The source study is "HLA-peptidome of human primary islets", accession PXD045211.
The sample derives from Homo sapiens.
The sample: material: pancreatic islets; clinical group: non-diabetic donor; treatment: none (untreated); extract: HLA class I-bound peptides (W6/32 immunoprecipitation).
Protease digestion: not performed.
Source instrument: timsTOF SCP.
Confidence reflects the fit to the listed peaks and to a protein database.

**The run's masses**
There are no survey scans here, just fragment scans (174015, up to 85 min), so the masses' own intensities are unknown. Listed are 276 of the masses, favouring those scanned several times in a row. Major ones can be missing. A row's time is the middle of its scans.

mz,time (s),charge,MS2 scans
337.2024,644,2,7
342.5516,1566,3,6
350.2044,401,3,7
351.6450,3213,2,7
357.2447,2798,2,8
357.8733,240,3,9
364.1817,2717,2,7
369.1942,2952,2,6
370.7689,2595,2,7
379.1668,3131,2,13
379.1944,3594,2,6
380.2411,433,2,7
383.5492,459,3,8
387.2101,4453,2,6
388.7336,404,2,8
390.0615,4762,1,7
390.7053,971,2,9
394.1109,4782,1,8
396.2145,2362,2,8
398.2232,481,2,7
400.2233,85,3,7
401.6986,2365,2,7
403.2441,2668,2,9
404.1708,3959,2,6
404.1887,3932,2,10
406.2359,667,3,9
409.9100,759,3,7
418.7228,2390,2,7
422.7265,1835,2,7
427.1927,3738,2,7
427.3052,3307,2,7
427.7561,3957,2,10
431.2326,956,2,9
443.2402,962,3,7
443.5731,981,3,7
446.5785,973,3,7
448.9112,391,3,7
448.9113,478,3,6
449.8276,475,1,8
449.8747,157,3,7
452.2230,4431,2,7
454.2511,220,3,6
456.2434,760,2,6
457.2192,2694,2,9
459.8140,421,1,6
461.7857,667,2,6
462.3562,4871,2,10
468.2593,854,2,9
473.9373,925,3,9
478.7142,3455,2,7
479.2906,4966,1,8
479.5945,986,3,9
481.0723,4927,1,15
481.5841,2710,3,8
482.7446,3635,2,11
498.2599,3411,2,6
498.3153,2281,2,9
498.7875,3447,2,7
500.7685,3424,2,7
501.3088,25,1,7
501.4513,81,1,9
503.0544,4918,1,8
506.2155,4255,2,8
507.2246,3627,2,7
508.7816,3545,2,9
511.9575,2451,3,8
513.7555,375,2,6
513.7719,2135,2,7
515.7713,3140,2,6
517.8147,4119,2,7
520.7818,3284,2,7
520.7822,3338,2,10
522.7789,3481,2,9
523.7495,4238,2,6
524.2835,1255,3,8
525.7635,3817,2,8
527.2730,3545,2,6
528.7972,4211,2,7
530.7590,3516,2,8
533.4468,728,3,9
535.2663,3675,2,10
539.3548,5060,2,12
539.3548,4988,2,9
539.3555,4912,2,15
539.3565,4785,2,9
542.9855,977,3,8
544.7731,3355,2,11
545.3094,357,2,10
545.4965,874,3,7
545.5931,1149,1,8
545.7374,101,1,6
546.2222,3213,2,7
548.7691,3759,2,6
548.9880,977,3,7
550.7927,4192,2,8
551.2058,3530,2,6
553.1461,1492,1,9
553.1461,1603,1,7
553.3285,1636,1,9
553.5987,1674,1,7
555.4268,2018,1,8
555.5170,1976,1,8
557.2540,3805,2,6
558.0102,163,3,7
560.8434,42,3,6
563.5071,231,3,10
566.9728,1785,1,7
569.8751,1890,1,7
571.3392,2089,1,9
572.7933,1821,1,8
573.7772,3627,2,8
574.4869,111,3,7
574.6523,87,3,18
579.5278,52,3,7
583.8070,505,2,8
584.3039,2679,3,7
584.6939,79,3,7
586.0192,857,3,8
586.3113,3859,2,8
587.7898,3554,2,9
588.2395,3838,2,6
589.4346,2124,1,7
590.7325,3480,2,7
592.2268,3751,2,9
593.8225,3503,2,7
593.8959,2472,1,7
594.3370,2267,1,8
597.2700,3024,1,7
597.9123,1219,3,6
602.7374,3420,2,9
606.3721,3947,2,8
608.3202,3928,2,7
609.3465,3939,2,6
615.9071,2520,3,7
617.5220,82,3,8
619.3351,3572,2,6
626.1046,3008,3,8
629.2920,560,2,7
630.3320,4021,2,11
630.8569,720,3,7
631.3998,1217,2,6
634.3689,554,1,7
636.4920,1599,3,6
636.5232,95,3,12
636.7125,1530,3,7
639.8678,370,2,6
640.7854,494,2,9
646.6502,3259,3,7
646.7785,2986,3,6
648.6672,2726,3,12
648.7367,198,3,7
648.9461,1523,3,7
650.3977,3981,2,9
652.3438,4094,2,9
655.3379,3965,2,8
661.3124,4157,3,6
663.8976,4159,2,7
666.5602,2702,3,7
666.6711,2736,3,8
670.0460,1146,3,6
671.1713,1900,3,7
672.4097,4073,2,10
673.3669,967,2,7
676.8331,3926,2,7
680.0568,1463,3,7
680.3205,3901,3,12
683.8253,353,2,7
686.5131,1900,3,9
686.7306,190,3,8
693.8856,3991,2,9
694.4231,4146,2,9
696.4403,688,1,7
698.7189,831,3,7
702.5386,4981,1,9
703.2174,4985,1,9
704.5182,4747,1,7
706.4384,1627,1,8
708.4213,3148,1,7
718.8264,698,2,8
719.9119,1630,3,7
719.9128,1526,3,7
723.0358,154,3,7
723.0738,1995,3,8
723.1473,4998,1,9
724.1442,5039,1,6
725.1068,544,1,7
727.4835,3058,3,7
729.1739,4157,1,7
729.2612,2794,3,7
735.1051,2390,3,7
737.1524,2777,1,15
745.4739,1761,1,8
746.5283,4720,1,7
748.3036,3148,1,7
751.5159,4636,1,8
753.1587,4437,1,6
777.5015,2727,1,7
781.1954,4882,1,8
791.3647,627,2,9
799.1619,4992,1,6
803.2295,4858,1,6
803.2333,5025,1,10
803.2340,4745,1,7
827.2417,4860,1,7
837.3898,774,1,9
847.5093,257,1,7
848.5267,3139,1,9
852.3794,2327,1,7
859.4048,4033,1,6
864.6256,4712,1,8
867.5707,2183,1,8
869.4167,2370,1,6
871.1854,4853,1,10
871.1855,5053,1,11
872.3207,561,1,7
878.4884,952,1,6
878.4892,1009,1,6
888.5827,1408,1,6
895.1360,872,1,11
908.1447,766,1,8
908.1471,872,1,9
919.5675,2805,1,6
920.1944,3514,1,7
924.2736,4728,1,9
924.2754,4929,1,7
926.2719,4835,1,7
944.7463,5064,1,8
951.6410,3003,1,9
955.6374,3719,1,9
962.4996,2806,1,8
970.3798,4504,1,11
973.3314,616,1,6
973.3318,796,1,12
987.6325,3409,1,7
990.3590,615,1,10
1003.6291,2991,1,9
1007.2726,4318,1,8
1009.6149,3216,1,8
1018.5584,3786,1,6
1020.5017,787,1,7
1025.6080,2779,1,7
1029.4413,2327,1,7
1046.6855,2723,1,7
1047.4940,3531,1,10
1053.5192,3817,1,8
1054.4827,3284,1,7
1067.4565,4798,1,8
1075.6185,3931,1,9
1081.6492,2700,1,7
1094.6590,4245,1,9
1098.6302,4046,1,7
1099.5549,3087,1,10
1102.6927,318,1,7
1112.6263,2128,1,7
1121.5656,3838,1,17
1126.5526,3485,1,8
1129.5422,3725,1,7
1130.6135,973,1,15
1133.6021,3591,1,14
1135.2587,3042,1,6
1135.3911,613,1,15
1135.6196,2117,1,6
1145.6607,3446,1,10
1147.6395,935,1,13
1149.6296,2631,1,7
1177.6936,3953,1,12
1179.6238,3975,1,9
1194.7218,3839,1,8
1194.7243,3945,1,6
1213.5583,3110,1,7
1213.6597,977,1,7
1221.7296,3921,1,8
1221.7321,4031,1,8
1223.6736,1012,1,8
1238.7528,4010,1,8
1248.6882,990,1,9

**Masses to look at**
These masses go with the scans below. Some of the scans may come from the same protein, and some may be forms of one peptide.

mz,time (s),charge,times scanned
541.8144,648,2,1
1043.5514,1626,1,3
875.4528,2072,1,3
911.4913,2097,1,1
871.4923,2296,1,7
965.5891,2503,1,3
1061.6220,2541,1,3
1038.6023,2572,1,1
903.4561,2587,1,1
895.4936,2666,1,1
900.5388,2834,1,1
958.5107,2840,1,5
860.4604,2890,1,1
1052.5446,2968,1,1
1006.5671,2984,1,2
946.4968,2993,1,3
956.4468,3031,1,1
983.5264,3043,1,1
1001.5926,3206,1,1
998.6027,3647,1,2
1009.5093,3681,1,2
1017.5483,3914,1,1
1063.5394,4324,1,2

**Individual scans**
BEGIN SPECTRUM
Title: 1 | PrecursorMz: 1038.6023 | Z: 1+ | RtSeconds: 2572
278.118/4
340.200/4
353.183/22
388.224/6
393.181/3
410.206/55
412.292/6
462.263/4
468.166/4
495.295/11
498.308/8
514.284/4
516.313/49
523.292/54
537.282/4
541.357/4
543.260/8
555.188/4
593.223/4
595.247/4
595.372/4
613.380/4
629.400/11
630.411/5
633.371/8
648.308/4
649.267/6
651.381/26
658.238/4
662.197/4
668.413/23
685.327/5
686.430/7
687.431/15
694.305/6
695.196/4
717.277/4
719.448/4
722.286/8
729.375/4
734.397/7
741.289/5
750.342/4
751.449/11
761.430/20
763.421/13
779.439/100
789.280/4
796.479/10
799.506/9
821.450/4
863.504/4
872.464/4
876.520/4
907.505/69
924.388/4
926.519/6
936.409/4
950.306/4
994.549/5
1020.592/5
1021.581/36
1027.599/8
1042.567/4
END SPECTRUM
Explained peaks: {"353.183": "b3", "388.224": "y3", "393.181": "b4-17", "410.206": "b4", "412.292": "internal-LGLK", "495.295": "a5", "498.308": "y4-18", "516.313": "y4", "523.292": "b5", "629.400": "y5", "630.411": "y5+i", "633.371": "b6-18", "651.381": "b6", "686.430": "y6", "751.449": "a7", "761.430": "b7-18", "779.439": "b7", "799.506": "y7", "907.505": "b8", "1020.592": "prec-18", "1021.581": "prec-17"}
Candidate sequences:
1. [Gln->pyro-Glu]-QQLGLKQQI (confidence 0.99)

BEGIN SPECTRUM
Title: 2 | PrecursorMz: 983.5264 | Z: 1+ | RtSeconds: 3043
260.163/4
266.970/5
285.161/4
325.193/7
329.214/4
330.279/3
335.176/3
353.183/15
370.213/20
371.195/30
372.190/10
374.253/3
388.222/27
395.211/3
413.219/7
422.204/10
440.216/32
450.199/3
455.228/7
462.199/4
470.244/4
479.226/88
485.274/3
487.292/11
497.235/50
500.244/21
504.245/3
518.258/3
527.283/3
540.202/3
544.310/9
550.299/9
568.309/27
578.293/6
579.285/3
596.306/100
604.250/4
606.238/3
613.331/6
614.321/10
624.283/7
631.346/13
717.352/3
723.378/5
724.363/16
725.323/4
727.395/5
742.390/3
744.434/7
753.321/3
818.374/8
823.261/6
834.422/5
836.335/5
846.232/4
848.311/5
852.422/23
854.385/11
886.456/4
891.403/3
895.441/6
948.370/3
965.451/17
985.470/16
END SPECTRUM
Explained peaks: {"260.163": "y2", "285.161": "internal-GVQ", "325.193": "a3", "353.183": "b3", "370.213": "y3-18", "372.190": "internal-SGVQ", "388.222": "y3", "413.219": "internal-GVQQ", "422.204": "b4-18", "440.216": "b4", "479.226": "b5-18", "487.292": "y4", "497.235": "b5", "527.283": "y5-17", "544.310": "y5", "568.309": "a6", "578.293": "b6-18", "579.285": "b6-17", "596.306": "b6", "613.331": "y6-18", "614.321": "y6-17", "631.346": "y6", "724.363": "b7", "727.395": "y7-17", "744.434": "y7", "834.422": "b8-18", "852.422": "b8"}
Candidate sequences:
1. [Gln->pyro-Glu]-QQISGVQQI (confidence 0.99)

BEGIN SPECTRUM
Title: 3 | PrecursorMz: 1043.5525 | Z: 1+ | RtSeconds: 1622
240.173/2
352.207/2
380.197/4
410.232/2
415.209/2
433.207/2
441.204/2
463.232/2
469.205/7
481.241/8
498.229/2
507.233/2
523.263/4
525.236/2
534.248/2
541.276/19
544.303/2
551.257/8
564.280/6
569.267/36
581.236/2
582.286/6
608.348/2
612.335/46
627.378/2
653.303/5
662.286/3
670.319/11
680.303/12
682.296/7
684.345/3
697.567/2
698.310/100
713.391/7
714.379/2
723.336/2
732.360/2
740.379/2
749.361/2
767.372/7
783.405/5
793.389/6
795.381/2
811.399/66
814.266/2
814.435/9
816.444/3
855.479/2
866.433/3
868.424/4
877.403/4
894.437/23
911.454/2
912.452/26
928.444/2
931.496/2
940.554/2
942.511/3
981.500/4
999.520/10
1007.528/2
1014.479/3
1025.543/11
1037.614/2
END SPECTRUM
Explained peaks: {"380.197": "internal-HEL", "469.205": "internal-TTHE", "481.241": "internal-THEL", "541.276": "a5", "551.257": "b5-18", "569.267": "b5", "612.335": "y5", "670.319": "a6", "680.303": "b6-18", "698.310": "b6", "713.391": "y6", "783.405": "a7", "793.389": "b7-18", "811.399": "b7", "814.435": "y7", "894.437": "b8-18", "912.452": "b8", "942.511": "y8", "1025.543": "prec-18"}
Candidate sequences:
1. TQTTHELTI (confidence 0.99)

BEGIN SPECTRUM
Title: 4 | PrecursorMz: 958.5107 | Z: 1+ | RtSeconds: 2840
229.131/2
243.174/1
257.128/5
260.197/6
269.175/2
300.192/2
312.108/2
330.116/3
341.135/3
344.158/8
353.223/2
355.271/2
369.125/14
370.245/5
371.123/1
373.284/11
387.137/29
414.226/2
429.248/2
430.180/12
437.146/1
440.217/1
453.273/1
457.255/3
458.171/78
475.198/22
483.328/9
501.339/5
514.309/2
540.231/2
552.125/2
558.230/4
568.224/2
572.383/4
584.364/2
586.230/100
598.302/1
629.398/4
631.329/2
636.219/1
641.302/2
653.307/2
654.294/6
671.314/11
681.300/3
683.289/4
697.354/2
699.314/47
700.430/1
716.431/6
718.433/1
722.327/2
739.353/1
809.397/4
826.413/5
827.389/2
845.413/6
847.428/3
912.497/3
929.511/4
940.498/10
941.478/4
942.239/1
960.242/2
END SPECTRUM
Explained peaks: {"257.128": "internal-GAQ", "260.197": "y2", "330.116": "b3", "344.158": "internal-SGAQ", "355.271": "y3-18", "369.125": "b4-18", "370.245": "internal-QIK", "373.284": "y3", "387.137": "b4", "430.180": "a5", "458.171": "b5", "483.328": "y4-18", "501.339": "y4", "558.230": "a6", "568.224": "b6-18", "572.383": "y5", "586.230": "b6", "629.398": "y6", "671.314": "a7", "681.300": "b7-18", "699.314": "b7", "716.431": "y7", "809.397": "b8-18", "940.498": "prec-18", "941.478": "prec-17"}
Candidate sequences:
1. [Gln->pyro-Glu]-QMSGAQIKI (confidence 0.99)

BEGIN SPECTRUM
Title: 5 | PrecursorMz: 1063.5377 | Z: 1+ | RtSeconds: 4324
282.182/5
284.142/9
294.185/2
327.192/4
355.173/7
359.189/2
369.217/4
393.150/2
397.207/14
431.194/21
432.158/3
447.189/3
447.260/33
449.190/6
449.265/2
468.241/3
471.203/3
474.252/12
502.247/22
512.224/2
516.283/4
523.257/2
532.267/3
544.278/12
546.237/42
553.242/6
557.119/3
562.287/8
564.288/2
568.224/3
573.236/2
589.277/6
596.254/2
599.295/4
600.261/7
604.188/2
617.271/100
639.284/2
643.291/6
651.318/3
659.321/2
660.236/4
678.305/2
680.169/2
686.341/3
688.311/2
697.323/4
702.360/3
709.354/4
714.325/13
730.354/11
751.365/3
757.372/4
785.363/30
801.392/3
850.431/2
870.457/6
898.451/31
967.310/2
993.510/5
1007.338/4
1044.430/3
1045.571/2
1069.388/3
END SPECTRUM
Explained peaks: {"282.182": "internal-PAI", "284.142": "internal-PW", "355.173": "b3", "397.207": "internal-DPAI", "431.194": "internal-FDPA", "447.260": "y4", "474.252": "a4", "502.247": "b4", "544.278": "y5-18", "546.237": "internal-PWFD", "562.287": "y5", "589.277": "a5", "617.271": "b5", "643.291": "internal-PWFDP", "709.354": "y6", "714.325": "b6", "757.372": "a7", "785.363": "b7", "870.457": "a8", "898.451": "b8"}
Candidate sequences:
1. APWFDPAIF (confidence 0.99)

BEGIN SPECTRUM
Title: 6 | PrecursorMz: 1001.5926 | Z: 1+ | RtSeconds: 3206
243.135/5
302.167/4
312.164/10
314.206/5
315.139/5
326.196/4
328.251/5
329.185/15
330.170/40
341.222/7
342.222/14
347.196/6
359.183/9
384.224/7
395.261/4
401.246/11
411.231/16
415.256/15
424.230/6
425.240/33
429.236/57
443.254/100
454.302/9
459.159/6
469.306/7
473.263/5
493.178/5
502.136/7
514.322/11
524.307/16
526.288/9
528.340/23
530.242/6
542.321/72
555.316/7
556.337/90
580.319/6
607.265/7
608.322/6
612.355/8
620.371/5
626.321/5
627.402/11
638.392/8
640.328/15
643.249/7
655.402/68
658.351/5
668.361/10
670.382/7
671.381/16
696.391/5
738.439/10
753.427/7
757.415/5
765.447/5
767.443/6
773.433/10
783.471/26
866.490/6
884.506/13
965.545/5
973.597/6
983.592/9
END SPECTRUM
Explained peaks: {"243.135": "internal-EL", "314.206": "b3", "329.185": "y3-18", "330.170": "internal-ISE", "341.222": "internal-LVQ", "347.196": "y3", "415.256": "a4", "425.240": "b4-18", "429.236": "y4-17", "443.254": "b4", "528.340": "a5", "542.321": "y5-17", "556.337": "b5", "627.402": "a6", "655.402": "b6", "670.382": "y6-18", "671.381": "y6-17", "757.415": "y7-18", "765.447": "b7-18", "783.471": "b7", "866.490": "b8-18", "884.506": "b8", "983.592": "prec-18"}
Candidate sequences:
1. IISELVQTV (confidence 0.99)

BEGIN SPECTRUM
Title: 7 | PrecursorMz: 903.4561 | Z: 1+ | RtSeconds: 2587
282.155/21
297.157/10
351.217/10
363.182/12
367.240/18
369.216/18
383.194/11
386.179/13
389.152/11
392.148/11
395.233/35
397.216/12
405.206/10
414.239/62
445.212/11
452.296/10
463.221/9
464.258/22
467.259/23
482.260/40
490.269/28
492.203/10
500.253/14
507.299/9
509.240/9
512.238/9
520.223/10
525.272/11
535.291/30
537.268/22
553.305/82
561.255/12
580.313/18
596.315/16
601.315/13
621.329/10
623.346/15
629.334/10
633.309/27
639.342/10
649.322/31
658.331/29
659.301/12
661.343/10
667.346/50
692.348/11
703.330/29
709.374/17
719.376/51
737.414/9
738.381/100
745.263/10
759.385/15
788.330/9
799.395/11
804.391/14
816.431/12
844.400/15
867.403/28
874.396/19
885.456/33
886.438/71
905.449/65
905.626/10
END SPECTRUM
Explained peaks: {"367.240": "a4", "369.216": "internal-PLSA", "395.233": "b4", "464.258": "b5-18", "482.260": "b5", "492.203": "y5-17", "509.240": "y5", "535.291": "b6-18", "553.305": "b6", "580.313": "internal-PPLSAN", "639.342": "a7", "667.346": "b7", "719.376": "y7", "738.381": "b8", "799.395": "y8-17", "816.431": "y8", "885.456": "prec-18", "886.438": "prec-17"}
Candidate sequences:
1. SPPLSANAF (confidence 0.99)

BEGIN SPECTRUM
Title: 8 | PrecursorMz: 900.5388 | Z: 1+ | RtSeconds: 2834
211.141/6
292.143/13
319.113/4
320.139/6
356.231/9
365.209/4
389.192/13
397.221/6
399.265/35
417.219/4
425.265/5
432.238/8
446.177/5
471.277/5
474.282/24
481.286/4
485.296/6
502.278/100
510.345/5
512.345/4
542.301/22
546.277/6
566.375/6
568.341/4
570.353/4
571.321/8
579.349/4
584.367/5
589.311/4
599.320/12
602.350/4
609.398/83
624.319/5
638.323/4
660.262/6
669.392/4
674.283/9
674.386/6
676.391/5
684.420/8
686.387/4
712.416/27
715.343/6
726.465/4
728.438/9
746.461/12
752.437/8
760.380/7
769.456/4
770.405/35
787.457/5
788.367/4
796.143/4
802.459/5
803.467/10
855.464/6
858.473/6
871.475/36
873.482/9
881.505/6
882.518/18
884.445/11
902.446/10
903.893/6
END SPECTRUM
Explained peaks: {"211.141": "internal-PL", "292.143": "b3", "389.192": "b4", "399.265": "y4", "474.282": "a5", "502.278": "b5", "512.345": "y5", "599.320": "b6", "609.398": "y6", "684.420": "a7", "712.416": "b7", "746.461": "y7", "769.456": "b8", "803.467": "y8", "882.518": "prec-18"}
Candidate sequences:
1. PGHPLPLGL (confidence 0.99)

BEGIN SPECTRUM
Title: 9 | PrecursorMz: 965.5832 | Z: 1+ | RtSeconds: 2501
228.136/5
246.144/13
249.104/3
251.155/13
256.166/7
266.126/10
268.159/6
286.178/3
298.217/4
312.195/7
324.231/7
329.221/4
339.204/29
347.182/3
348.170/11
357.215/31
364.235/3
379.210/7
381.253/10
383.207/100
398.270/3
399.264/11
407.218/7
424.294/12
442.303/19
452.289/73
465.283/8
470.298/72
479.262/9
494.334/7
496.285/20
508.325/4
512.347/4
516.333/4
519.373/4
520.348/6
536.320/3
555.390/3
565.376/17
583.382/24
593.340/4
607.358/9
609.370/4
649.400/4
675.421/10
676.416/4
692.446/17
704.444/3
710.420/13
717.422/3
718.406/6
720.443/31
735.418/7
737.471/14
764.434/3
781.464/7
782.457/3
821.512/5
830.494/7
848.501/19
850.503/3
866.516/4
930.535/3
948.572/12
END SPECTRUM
Explained peaks: {"228.136": "y2-18", "246.144": "y2", "251.155": "internal-IH", "256.166": "b3", "266.126": "internal-HQ", "286.178": "internal-LAT", "329.221": "a4", "339.204": "b4-18", "357.215": "b4", "364.235": "internal-LIH", "379.210": "internal-IHQ", "383.207": "y3", "399.264": "internal-LATL", "442.303": "a5", "452.289": "b5-18", "465.283": "internal-TLIH", "470.298": "b5", "479.262": "y4-17", "496.285": "y4", "555.390": "a6", "565.376": "b6-18", "583.382": "b6", "609.370": "y5", "692.446": "a7", "710.420": "y6", "720.443": "b7", "764.434": "y7-17", "781.464": "y7", "782.457": "y7+i", "830.494": "b8-18", "848.501": "b8"}
Candidate sequences:
1. ALATLIHQV (confidence 0.99)

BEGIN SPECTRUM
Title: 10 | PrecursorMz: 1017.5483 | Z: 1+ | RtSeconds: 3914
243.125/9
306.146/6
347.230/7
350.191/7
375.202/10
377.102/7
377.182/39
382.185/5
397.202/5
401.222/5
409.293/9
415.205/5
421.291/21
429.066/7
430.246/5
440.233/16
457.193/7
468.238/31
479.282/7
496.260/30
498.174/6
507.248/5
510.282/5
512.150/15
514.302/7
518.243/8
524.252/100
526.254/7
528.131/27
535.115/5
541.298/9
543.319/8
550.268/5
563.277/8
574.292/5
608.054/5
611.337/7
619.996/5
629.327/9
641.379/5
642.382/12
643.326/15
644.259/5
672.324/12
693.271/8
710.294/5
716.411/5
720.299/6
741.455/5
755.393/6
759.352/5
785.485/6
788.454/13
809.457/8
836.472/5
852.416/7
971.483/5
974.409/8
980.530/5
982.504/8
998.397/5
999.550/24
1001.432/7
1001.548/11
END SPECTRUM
Explained peaks: {"306.146": "b3", "347.230": "y3", "377.182": "b4", "496.260": "a5", "524.252": "b5", "550.268": "internal-PAFFS", "809.457": "y7"}
Candidate sequences:
1. [Gln->pyro-Glu]-QPPAFFSKL (confidence 0.99)

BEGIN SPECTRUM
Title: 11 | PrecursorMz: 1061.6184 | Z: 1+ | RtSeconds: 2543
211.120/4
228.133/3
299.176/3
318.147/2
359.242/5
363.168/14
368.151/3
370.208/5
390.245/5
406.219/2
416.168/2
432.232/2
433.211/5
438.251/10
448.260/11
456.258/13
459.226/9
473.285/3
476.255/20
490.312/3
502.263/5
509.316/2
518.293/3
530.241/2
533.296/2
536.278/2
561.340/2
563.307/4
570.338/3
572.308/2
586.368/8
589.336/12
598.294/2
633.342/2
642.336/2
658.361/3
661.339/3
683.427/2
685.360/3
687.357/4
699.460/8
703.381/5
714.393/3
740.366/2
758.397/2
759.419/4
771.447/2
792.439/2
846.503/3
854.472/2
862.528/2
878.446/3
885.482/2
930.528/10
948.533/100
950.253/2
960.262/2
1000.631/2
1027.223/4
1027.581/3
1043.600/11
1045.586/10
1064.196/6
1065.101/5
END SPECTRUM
Explained peaks: {"299.176": "internal-INA", "359.242": "y3", "363.168": "b3", "390.245": "internal-YLI", "448.260": "a4", "456.258": "y4-17", "459.226": "b4-17", "473.285": "y4", "476.255": "b4", "518.293": "internal-QYLI", "561.340": "a5", "572.308": "b5-17", "586.368": "y5", "589.336": "b5", "685.360": "b6-18", "699.460": "y6", "703.381": "b6", "862.528": "y7", "930.528": "b8", "1043.600": "prec-18"}
Candidate sequences:
1. AQYLINARL (confidence 0.99)

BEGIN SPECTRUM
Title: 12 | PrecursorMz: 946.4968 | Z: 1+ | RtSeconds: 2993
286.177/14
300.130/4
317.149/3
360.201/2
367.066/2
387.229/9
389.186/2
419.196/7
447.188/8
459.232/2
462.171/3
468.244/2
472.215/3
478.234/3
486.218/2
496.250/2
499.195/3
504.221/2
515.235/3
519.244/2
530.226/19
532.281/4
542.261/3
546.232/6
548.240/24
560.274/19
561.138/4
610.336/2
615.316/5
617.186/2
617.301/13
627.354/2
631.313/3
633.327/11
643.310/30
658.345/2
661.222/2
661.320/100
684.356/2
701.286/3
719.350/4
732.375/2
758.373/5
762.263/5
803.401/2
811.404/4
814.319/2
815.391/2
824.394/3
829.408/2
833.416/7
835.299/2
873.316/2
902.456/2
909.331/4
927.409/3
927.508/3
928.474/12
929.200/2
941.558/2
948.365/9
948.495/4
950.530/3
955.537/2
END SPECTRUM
Explained peaks: {"286.177": "y3", "387.229": "y4", "447.188": "internal-PSDF", "532.281": "a5", "542.261": "b5-18", "548.240": "internal-PSDFT", "560.274": "b5", "631.313": "y6-18", "633.327": "a6", "643.310": "b6-18", "661.320": "b6", "758.373": "b7", "811.404": "b8-18", "815.391": "y8-18", "829.408": "b8", "833.416": "y8", "928.474": "prec-18"}
Candidate sequences:
1. LPSDFTPAV (confidence 0.99)

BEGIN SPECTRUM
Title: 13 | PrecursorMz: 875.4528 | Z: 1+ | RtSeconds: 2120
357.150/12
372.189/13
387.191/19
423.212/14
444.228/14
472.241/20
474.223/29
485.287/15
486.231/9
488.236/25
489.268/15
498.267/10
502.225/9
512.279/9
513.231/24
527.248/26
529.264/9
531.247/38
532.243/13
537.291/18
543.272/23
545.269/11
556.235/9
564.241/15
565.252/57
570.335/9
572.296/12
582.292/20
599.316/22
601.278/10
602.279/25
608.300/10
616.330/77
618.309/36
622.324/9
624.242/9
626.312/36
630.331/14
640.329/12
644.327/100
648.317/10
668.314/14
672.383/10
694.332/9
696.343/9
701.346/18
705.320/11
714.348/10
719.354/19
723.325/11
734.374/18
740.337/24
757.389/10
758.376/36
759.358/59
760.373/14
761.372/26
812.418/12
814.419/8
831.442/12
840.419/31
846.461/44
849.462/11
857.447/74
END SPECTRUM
Explained peaks: {"372.189": "internal-SGLN", "387.191": "b4", "472.241": "y5-17", "474.223": "b5", "489.268": "y5", "513.231": "b6-18", "531.247": "b6", "532.243": "b6+i", "601.278": "y6-17", "616.330": "a7", "618.309": "y6", "626.312": "b7-18", "644.327": "b7", "701.346": "y7-18", "719.354": "y7", "758.376": "b8", "857.447": "prec-18"}
Candidate sequences:
1. GVTESGLNV (confidence 0.99)

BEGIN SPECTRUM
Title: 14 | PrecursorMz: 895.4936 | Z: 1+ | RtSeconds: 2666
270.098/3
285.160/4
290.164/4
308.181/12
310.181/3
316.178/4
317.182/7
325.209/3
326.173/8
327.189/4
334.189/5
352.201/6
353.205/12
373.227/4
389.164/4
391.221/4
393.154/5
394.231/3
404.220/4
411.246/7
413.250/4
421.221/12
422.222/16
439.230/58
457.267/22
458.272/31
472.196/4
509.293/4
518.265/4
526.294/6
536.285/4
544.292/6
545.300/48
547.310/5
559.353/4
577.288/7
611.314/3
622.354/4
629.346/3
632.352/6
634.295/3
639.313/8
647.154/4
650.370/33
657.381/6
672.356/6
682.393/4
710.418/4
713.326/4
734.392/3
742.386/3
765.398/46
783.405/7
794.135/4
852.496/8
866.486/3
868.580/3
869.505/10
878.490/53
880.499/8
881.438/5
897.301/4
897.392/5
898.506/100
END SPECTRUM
Explained peaks: {"326.173": "internal-PLD", "352.201": "b3", "421.221": "b4-18", "439.230": "b4", "457.267": "y4", "518.265": "b5-18", "526.294": "y5-18", "536.285": "b5", "544.292": "y5", "657.381": "y6"}
Candidate sequences:
1. HTISPLDL (confidence 0.99)

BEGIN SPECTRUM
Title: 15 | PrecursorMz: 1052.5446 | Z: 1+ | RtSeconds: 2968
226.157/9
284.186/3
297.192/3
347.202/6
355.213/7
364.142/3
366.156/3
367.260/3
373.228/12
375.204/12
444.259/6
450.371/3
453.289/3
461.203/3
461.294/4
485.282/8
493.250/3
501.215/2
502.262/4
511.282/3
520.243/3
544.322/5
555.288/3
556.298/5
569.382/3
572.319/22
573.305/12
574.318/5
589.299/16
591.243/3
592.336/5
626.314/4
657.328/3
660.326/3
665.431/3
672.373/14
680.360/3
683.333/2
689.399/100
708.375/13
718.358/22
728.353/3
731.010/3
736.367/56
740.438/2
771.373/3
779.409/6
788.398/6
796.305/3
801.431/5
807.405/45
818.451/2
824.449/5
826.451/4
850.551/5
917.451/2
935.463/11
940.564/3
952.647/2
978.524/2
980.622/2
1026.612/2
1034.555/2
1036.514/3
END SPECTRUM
Explained peaks: {"226.157": "internal-PK", "347.202": "internal-KFA", "373.228": "internal-PKF", "444.259": "internal-PKFA", "461.203": "b4", "502.262": "internal-EPKF", "572.319": "internal-PKFAQ", "589.299": "b5", "672.373": "y6-17", "689.399": "y6", "708.375": "a6", "718.358": "b6-18", "736.367": "b6", "779.409": "a7", "807.405": "b7", "917.451": "b8-18", "935.463": "b8"}
Candidate sequences:
1. FSEPKFAQV (confidence 0.99)

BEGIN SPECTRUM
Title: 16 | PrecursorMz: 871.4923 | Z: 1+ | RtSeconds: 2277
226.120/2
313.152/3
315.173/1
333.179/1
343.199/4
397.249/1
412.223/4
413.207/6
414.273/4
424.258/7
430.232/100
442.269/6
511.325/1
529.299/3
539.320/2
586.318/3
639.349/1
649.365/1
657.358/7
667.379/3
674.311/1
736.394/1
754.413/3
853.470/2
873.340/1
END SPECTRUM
Explained peaks: {"226.120": "internal-PQ", "313.152": "internal-PQS", "315.173": "y3-18", "333.179": "y3", "343.199": "b4", "412.223": "y4-18", "413.207": "y4-17", "414.273": "a5", "424.258": "b5-18", "430.232": "y4", "442.269": "b5", "511.325": "a6", "529.299": "y5", "539.320": "b6", "586.318": "y6", "639.349": "y7-18", "649.365": "b7-18", "657.358": "y7", "667.379": "b7", "736.394": "b8-18", "754.413": "b8"}
Candidate sequences:
1. TIAGVPQSV (confidence 0.99)

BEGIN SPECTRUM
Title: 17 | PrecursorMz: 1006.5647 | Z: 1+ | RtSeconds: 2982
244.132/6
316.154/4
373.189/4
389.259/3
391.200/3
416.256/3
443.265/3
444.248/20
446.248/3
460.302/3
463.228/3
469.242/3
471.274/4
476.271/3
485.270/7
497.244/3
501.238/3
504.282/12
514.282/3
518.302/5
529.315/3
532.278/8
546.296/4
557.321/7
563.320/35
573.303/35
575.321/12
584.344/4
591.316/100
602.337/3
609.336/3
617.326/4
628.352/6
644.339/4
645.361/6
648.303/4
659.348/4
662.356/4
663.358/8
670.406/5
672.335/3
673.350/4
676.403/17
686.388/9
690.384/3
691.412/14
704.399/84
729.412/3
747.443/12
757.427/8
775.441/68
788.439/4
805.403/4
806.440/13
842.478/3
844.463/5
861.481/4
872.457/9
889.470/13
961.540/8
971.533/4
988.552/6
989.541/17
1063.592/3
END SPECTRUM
Explained peaks: {"244.132": "internal-DK", "316.154": "b3", "389.259": "internal-KFL", "391.200": "internal-DKF", "416.256": "y4", "444.248": "b4", "446.248": "internal-FLAN", "504.282": "internal-LDKF", "546.296": "y5-17", "563.320": "y5", "573.303": "b5-18", "591.316": "b5", "676.403": "a6", "686.388": "b6-18", "691.412": "y6", "704.399": "b6", "747.443": "a7", "757.427": "b7-18", "775.441": "b7", "788.439": "y7-18", "806.440": "y7", "861.481": "a8", "872.457": "b8-17", "889.470": "b8", "988.552": "prec-18", "989.541": "prec-17"}
Candidate sequences:
1. SLDKFLANV (confidence 0.99)

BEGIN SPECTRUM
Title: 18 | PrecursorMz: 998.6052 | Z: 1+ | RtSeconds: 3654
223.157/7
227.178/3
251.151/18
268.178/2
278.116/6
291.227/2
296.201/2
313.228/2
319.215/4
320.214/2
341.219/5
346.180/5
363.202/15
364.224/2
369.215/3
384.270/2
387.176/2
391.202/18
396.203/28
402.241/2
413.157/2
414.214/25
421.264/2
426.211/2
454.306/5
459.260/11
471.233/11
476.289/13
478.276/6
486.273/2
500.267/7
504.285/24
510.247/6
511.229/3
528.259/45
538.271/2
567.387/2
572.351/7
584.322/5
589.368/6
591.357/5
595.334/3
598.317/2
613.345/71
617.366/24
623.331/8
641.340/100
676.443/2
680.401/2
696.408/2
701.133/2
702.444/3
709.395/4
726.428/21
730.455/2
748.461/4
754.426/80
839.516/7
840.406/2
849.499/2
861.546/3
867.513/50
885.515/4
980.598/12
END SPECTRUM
Explained peaks: {"223.157": "a2", "227.178": "y2-18", "251.151": "b2", "278.116": "internal-YGG", "341.219": "internal-GGII", "391.202": "internal-LYGG", "414.214": "b3", "471.233": "b4", "500.267": "a5", "510.247": "b5-18", "528.259": "b5", "613.345": "a6", "623.331": "b6-18", "641.340": "b6", "726.428": "a7", "748.461": "y7", "754.426": "b7", "839.516": "a8", "849.499": "b8-18", "861.546": "y8", "867.513": "b8", "980.598": "prec-18"}
Candidate sequences:
1. HLYGGIILL (confidence 0.99)

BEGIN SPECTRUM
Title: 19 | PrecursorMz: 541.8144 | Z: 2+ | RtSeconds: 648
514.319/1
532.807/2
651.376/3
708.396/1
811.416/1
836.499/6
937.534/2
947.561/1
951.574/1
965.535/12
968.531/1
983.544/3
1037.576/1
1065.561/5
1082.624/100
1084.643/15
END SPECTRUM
Explained peaks: {"514.319": "b4", "532.807": "prec-18(2+)", "651.376": "b5", "708.396": "b6", "836.499": "b7", "937.534": "a8", "965.535": "b8", "1082.624": "prec"}
Candidate sequences:
1. RLLMHGKEV (confidence 0.99)

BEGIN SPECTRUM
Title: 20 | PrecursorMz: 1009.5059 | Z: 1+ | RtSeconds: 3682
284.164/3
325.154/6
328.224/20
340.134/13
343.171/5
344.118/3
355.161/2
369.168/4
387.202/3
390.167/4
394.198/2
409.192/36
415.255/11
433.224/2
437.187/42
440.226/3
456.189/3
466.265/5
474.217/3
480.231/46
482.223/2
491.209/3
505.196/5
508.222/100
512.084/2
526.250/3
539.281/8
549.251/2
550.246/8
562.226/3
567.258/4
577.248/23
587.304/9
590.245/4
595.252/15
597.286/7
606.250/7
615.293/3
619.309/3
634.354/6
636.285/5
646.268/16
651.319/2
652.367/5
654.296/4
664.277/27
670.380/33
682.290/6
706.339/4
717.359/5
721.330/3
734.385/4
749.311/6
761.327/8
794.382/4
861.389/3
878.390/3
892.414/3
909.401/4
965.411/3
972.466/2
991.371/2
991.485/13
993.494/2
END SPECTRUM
Explained peaks: {"284.164": "internal-SPV", "328.224": "y3", "340.134": "b3", "409.192": "a4", "415.255": "y4", "437.187": "b4", "480.231": "a5", "508.222": "b5", "539.281": "internal-PASSPV", "567.258": "a6", "577.248": "b6-18", "595.252": "b6", "652.367": "y7-18", "654.296": "a7", "664.277": "b7-18", "670.380": "y7", "682.290": "b7", "761.327": "b8-18", "861.389": "b9-17", "991.485": "prec-18"}
Candidate sequences:
1. [Gln->pyro-Glu]-QPMPASSPVI (confidence 0.99)

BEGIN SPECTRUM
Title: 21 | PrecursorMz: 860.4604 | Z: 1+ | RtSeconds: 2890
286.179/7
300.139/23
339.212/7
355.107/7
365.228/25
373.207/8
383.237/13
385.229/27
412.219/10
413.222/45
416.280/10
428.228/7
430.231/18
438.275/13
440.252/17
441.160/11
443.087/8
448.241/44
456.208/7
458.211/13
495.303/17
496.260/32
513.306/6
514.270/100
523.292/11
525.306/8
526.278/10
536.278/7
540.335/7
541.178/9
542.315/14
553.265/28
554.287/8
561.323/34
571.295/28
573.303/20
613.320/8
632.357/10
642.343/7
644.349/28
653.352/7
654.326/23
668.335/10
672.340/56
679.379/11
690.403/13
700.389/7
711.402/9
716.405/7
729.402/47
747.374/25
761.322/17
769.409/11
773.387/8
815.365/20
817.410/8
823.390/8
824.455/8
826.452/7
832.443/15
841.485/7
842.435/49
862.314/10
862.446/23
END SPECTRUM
Explained peaks: {"286.179": "internal-AIT", "300.139": "b3", "373.207": "internal-ITGT", "385.229": "a4", "413.222": "b4", "430.231": "y5-18", "440.252": "internal-PAITG", "448.241": "y5", "496.260": "b5-18", "514.270": "b5", "561.323": "y6", "571.295": "b6", "632.357": "y7", "644.349": "a7", "654.326": "b7-18", "672.340": "b7", "711.402": "y8-18", "729.402": "y8", "842.435": "prec-18"}
Candidate sequences:
1. MPAITGTGL (confidence 0.99)

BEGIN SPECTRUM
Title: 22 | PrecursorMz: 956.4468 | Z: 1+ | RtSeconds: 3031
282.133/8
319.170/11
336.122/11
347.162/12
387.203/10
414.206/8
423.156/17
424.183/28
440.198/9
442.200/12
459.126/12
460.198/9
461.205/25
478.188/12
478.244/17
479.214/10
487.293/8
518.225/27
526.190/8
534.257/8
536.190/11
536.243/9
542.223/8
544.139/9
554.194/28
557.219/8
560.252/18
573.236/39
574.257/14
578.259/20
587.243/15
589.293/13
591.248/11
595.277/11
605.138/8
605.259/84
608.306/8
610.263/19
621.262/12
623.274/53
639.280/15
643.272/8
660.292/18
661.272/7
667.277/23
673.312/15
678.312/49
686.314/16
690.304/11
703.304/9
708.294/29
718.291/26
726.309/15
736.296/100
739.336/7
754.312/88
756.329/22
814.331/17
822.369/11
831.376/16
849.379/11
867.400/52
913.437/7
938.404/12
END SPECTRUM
Explained peaks: {"336.122": "internal-YDG", "423.156": "internal-YDGS", "461.205": "b4-18", "478.244": "y5", "479.214": "b4", "518.225": "b5-18", "536.243": "b5", "595.277": "a6", "605.259": "b6-18", "623.274": "b6", "726.309": "a7", "736.296": "b7-18", "754.312": "b7", "756.329": "y7", "849.379": "b8-18", "867.400": "b8"}
Candidate sequences:
1. SLYDGSMLA (confidence 0.99)

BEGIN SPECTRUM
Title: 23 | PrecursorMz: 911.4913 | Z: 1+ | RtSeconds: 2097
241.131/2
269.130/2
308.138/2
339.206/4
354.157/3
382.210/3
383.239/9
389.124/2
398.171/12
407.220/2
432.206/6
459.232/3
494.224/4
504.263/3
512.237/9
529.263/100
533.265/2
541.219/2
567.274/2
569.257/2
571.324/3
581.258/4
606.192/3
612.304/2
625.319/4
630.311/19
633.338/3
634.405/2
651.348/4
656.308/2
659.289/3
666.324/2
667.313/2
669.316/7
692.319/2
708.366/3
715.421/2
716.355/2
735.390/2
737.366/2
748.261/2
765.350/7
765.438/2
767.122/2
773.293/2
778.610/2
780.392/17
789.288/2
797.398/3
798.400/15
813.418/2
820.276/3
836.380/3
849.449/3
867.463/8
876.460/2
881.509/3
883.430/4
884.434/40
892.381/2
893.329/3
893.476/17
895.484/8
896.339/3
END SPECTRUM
Explained peaks: {"269.130": "internal-PGN", "398.171": "internal-PGNE", "432.206": "y4", "512.237": "y5-17", "529.263": "y5", "612.304": "y6-18", "630.311": "y6", "633.338": "b7-18", "651.348": "b7", "780.392": "b8", "798.400": "y8", "893.476": "prec-18"}
Candidate sequences:
1. IPATPGNEI (confidence 0.99)

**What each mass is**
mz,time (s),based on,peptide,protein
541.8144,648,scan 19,RLLMHGKEV,PCBP1 (or a close relative)
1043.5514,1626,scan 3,TQTTHELTI,PCBP1
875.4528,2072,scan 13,GVTESGLNV,PCBP1
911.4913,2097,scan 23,IPATPGNEI,GMPS
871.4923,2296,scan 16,TIAGVPQSV,PCBP1
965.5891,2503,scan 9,ALATLIHQV,COPS7A
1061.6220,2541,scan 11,AQYLINARL,PCBP1 (or a close relative)
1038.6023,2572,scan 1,[Gln->pyro-Glu]-QQLGLKQQI,COPS7A
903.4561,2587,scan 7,SPPLSANAF,NCOR2
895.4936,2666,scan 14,HTISPLDL,PCBP1
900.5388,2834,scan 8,PGHPLPLGL,NCOR2
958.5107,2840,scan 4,[Gln->pyro-Glu]-QMSGAQIKI,PCBP1 (or a close relative)
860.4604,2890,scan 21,MPAITGTGL,NCOR2
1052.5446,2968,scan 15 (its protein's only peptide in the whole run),FSEPKFAQV,C1orf198 (rests on one peptide)
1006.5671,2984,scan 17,SLDKFLANV,"HBA of Bos taurus (or a close relative), a contaminant"
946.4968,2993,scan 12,LPSDFTPAV,"HBA of Bos taurus (or a close relative), a contaminant"
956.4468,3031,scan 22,SLYDGSMLA,CES2
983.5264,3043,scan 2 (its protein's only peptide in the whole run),[Gln->pyro-Glu]-QQISGVQQI,NFYB (rests on one peptide)
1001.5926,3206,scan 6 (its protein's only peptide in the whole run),IISELVQTV,FUCA1 (rests on one peptide)
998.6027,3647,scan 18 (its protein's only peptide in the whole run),HLYGGIILL,ABHD13 (rests on one peptide)
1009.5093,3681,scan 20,[Gln->pyro-Glu]-QPMPASSPVI,PCBP1
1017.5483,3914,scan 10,[Gln->pyro-Glu]-QPPAFFSKL,NCOR2
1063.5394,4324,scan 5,APWFDPAIF,GMPS

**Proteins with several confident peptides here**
- Scans 1 and 9: 2 peptides of COP9 signalosome complex subunit 7a (COPS7A, Q9UBW8). These scans cover residues 26-34 and 201-209 of its 275 residues.
- Scans 3, 4, 11, 13, 14, 16, 19 and 20: 8 peptides of Poly(rC)-binding protein 1 (PCBP1, Q15365). These scans cover residues 4-12, 17-25, 147-155, 184-193, 228-235, 278-286, 307-315 and 339-347 of its 356 residues. 3 of the peptides could also come from a close relative.
- Scans 5 and 23: 2 peptides of GMP synthase [glutamine-hydrolyzing] (GMPS, P49915). These scans cover residues 86-94 and 649-657 of its 693 residues.
- Scans 7, 8, 10 and 21: 4 peptides of Nuclear receptor corepressor 2 (NCOR2, Q9Y618). These scans cover residues 1080-1088, 2264-2272, 2313-2321 and 2357-2365 of its 2514 residues.
- Scans 12 and 17: 2 peptides of Hemoglobin subunit alpha (HBA, P01966, Bos taurus), a common contaminant. These scans cover residues 114-122 and 125-133 of its 142 residues.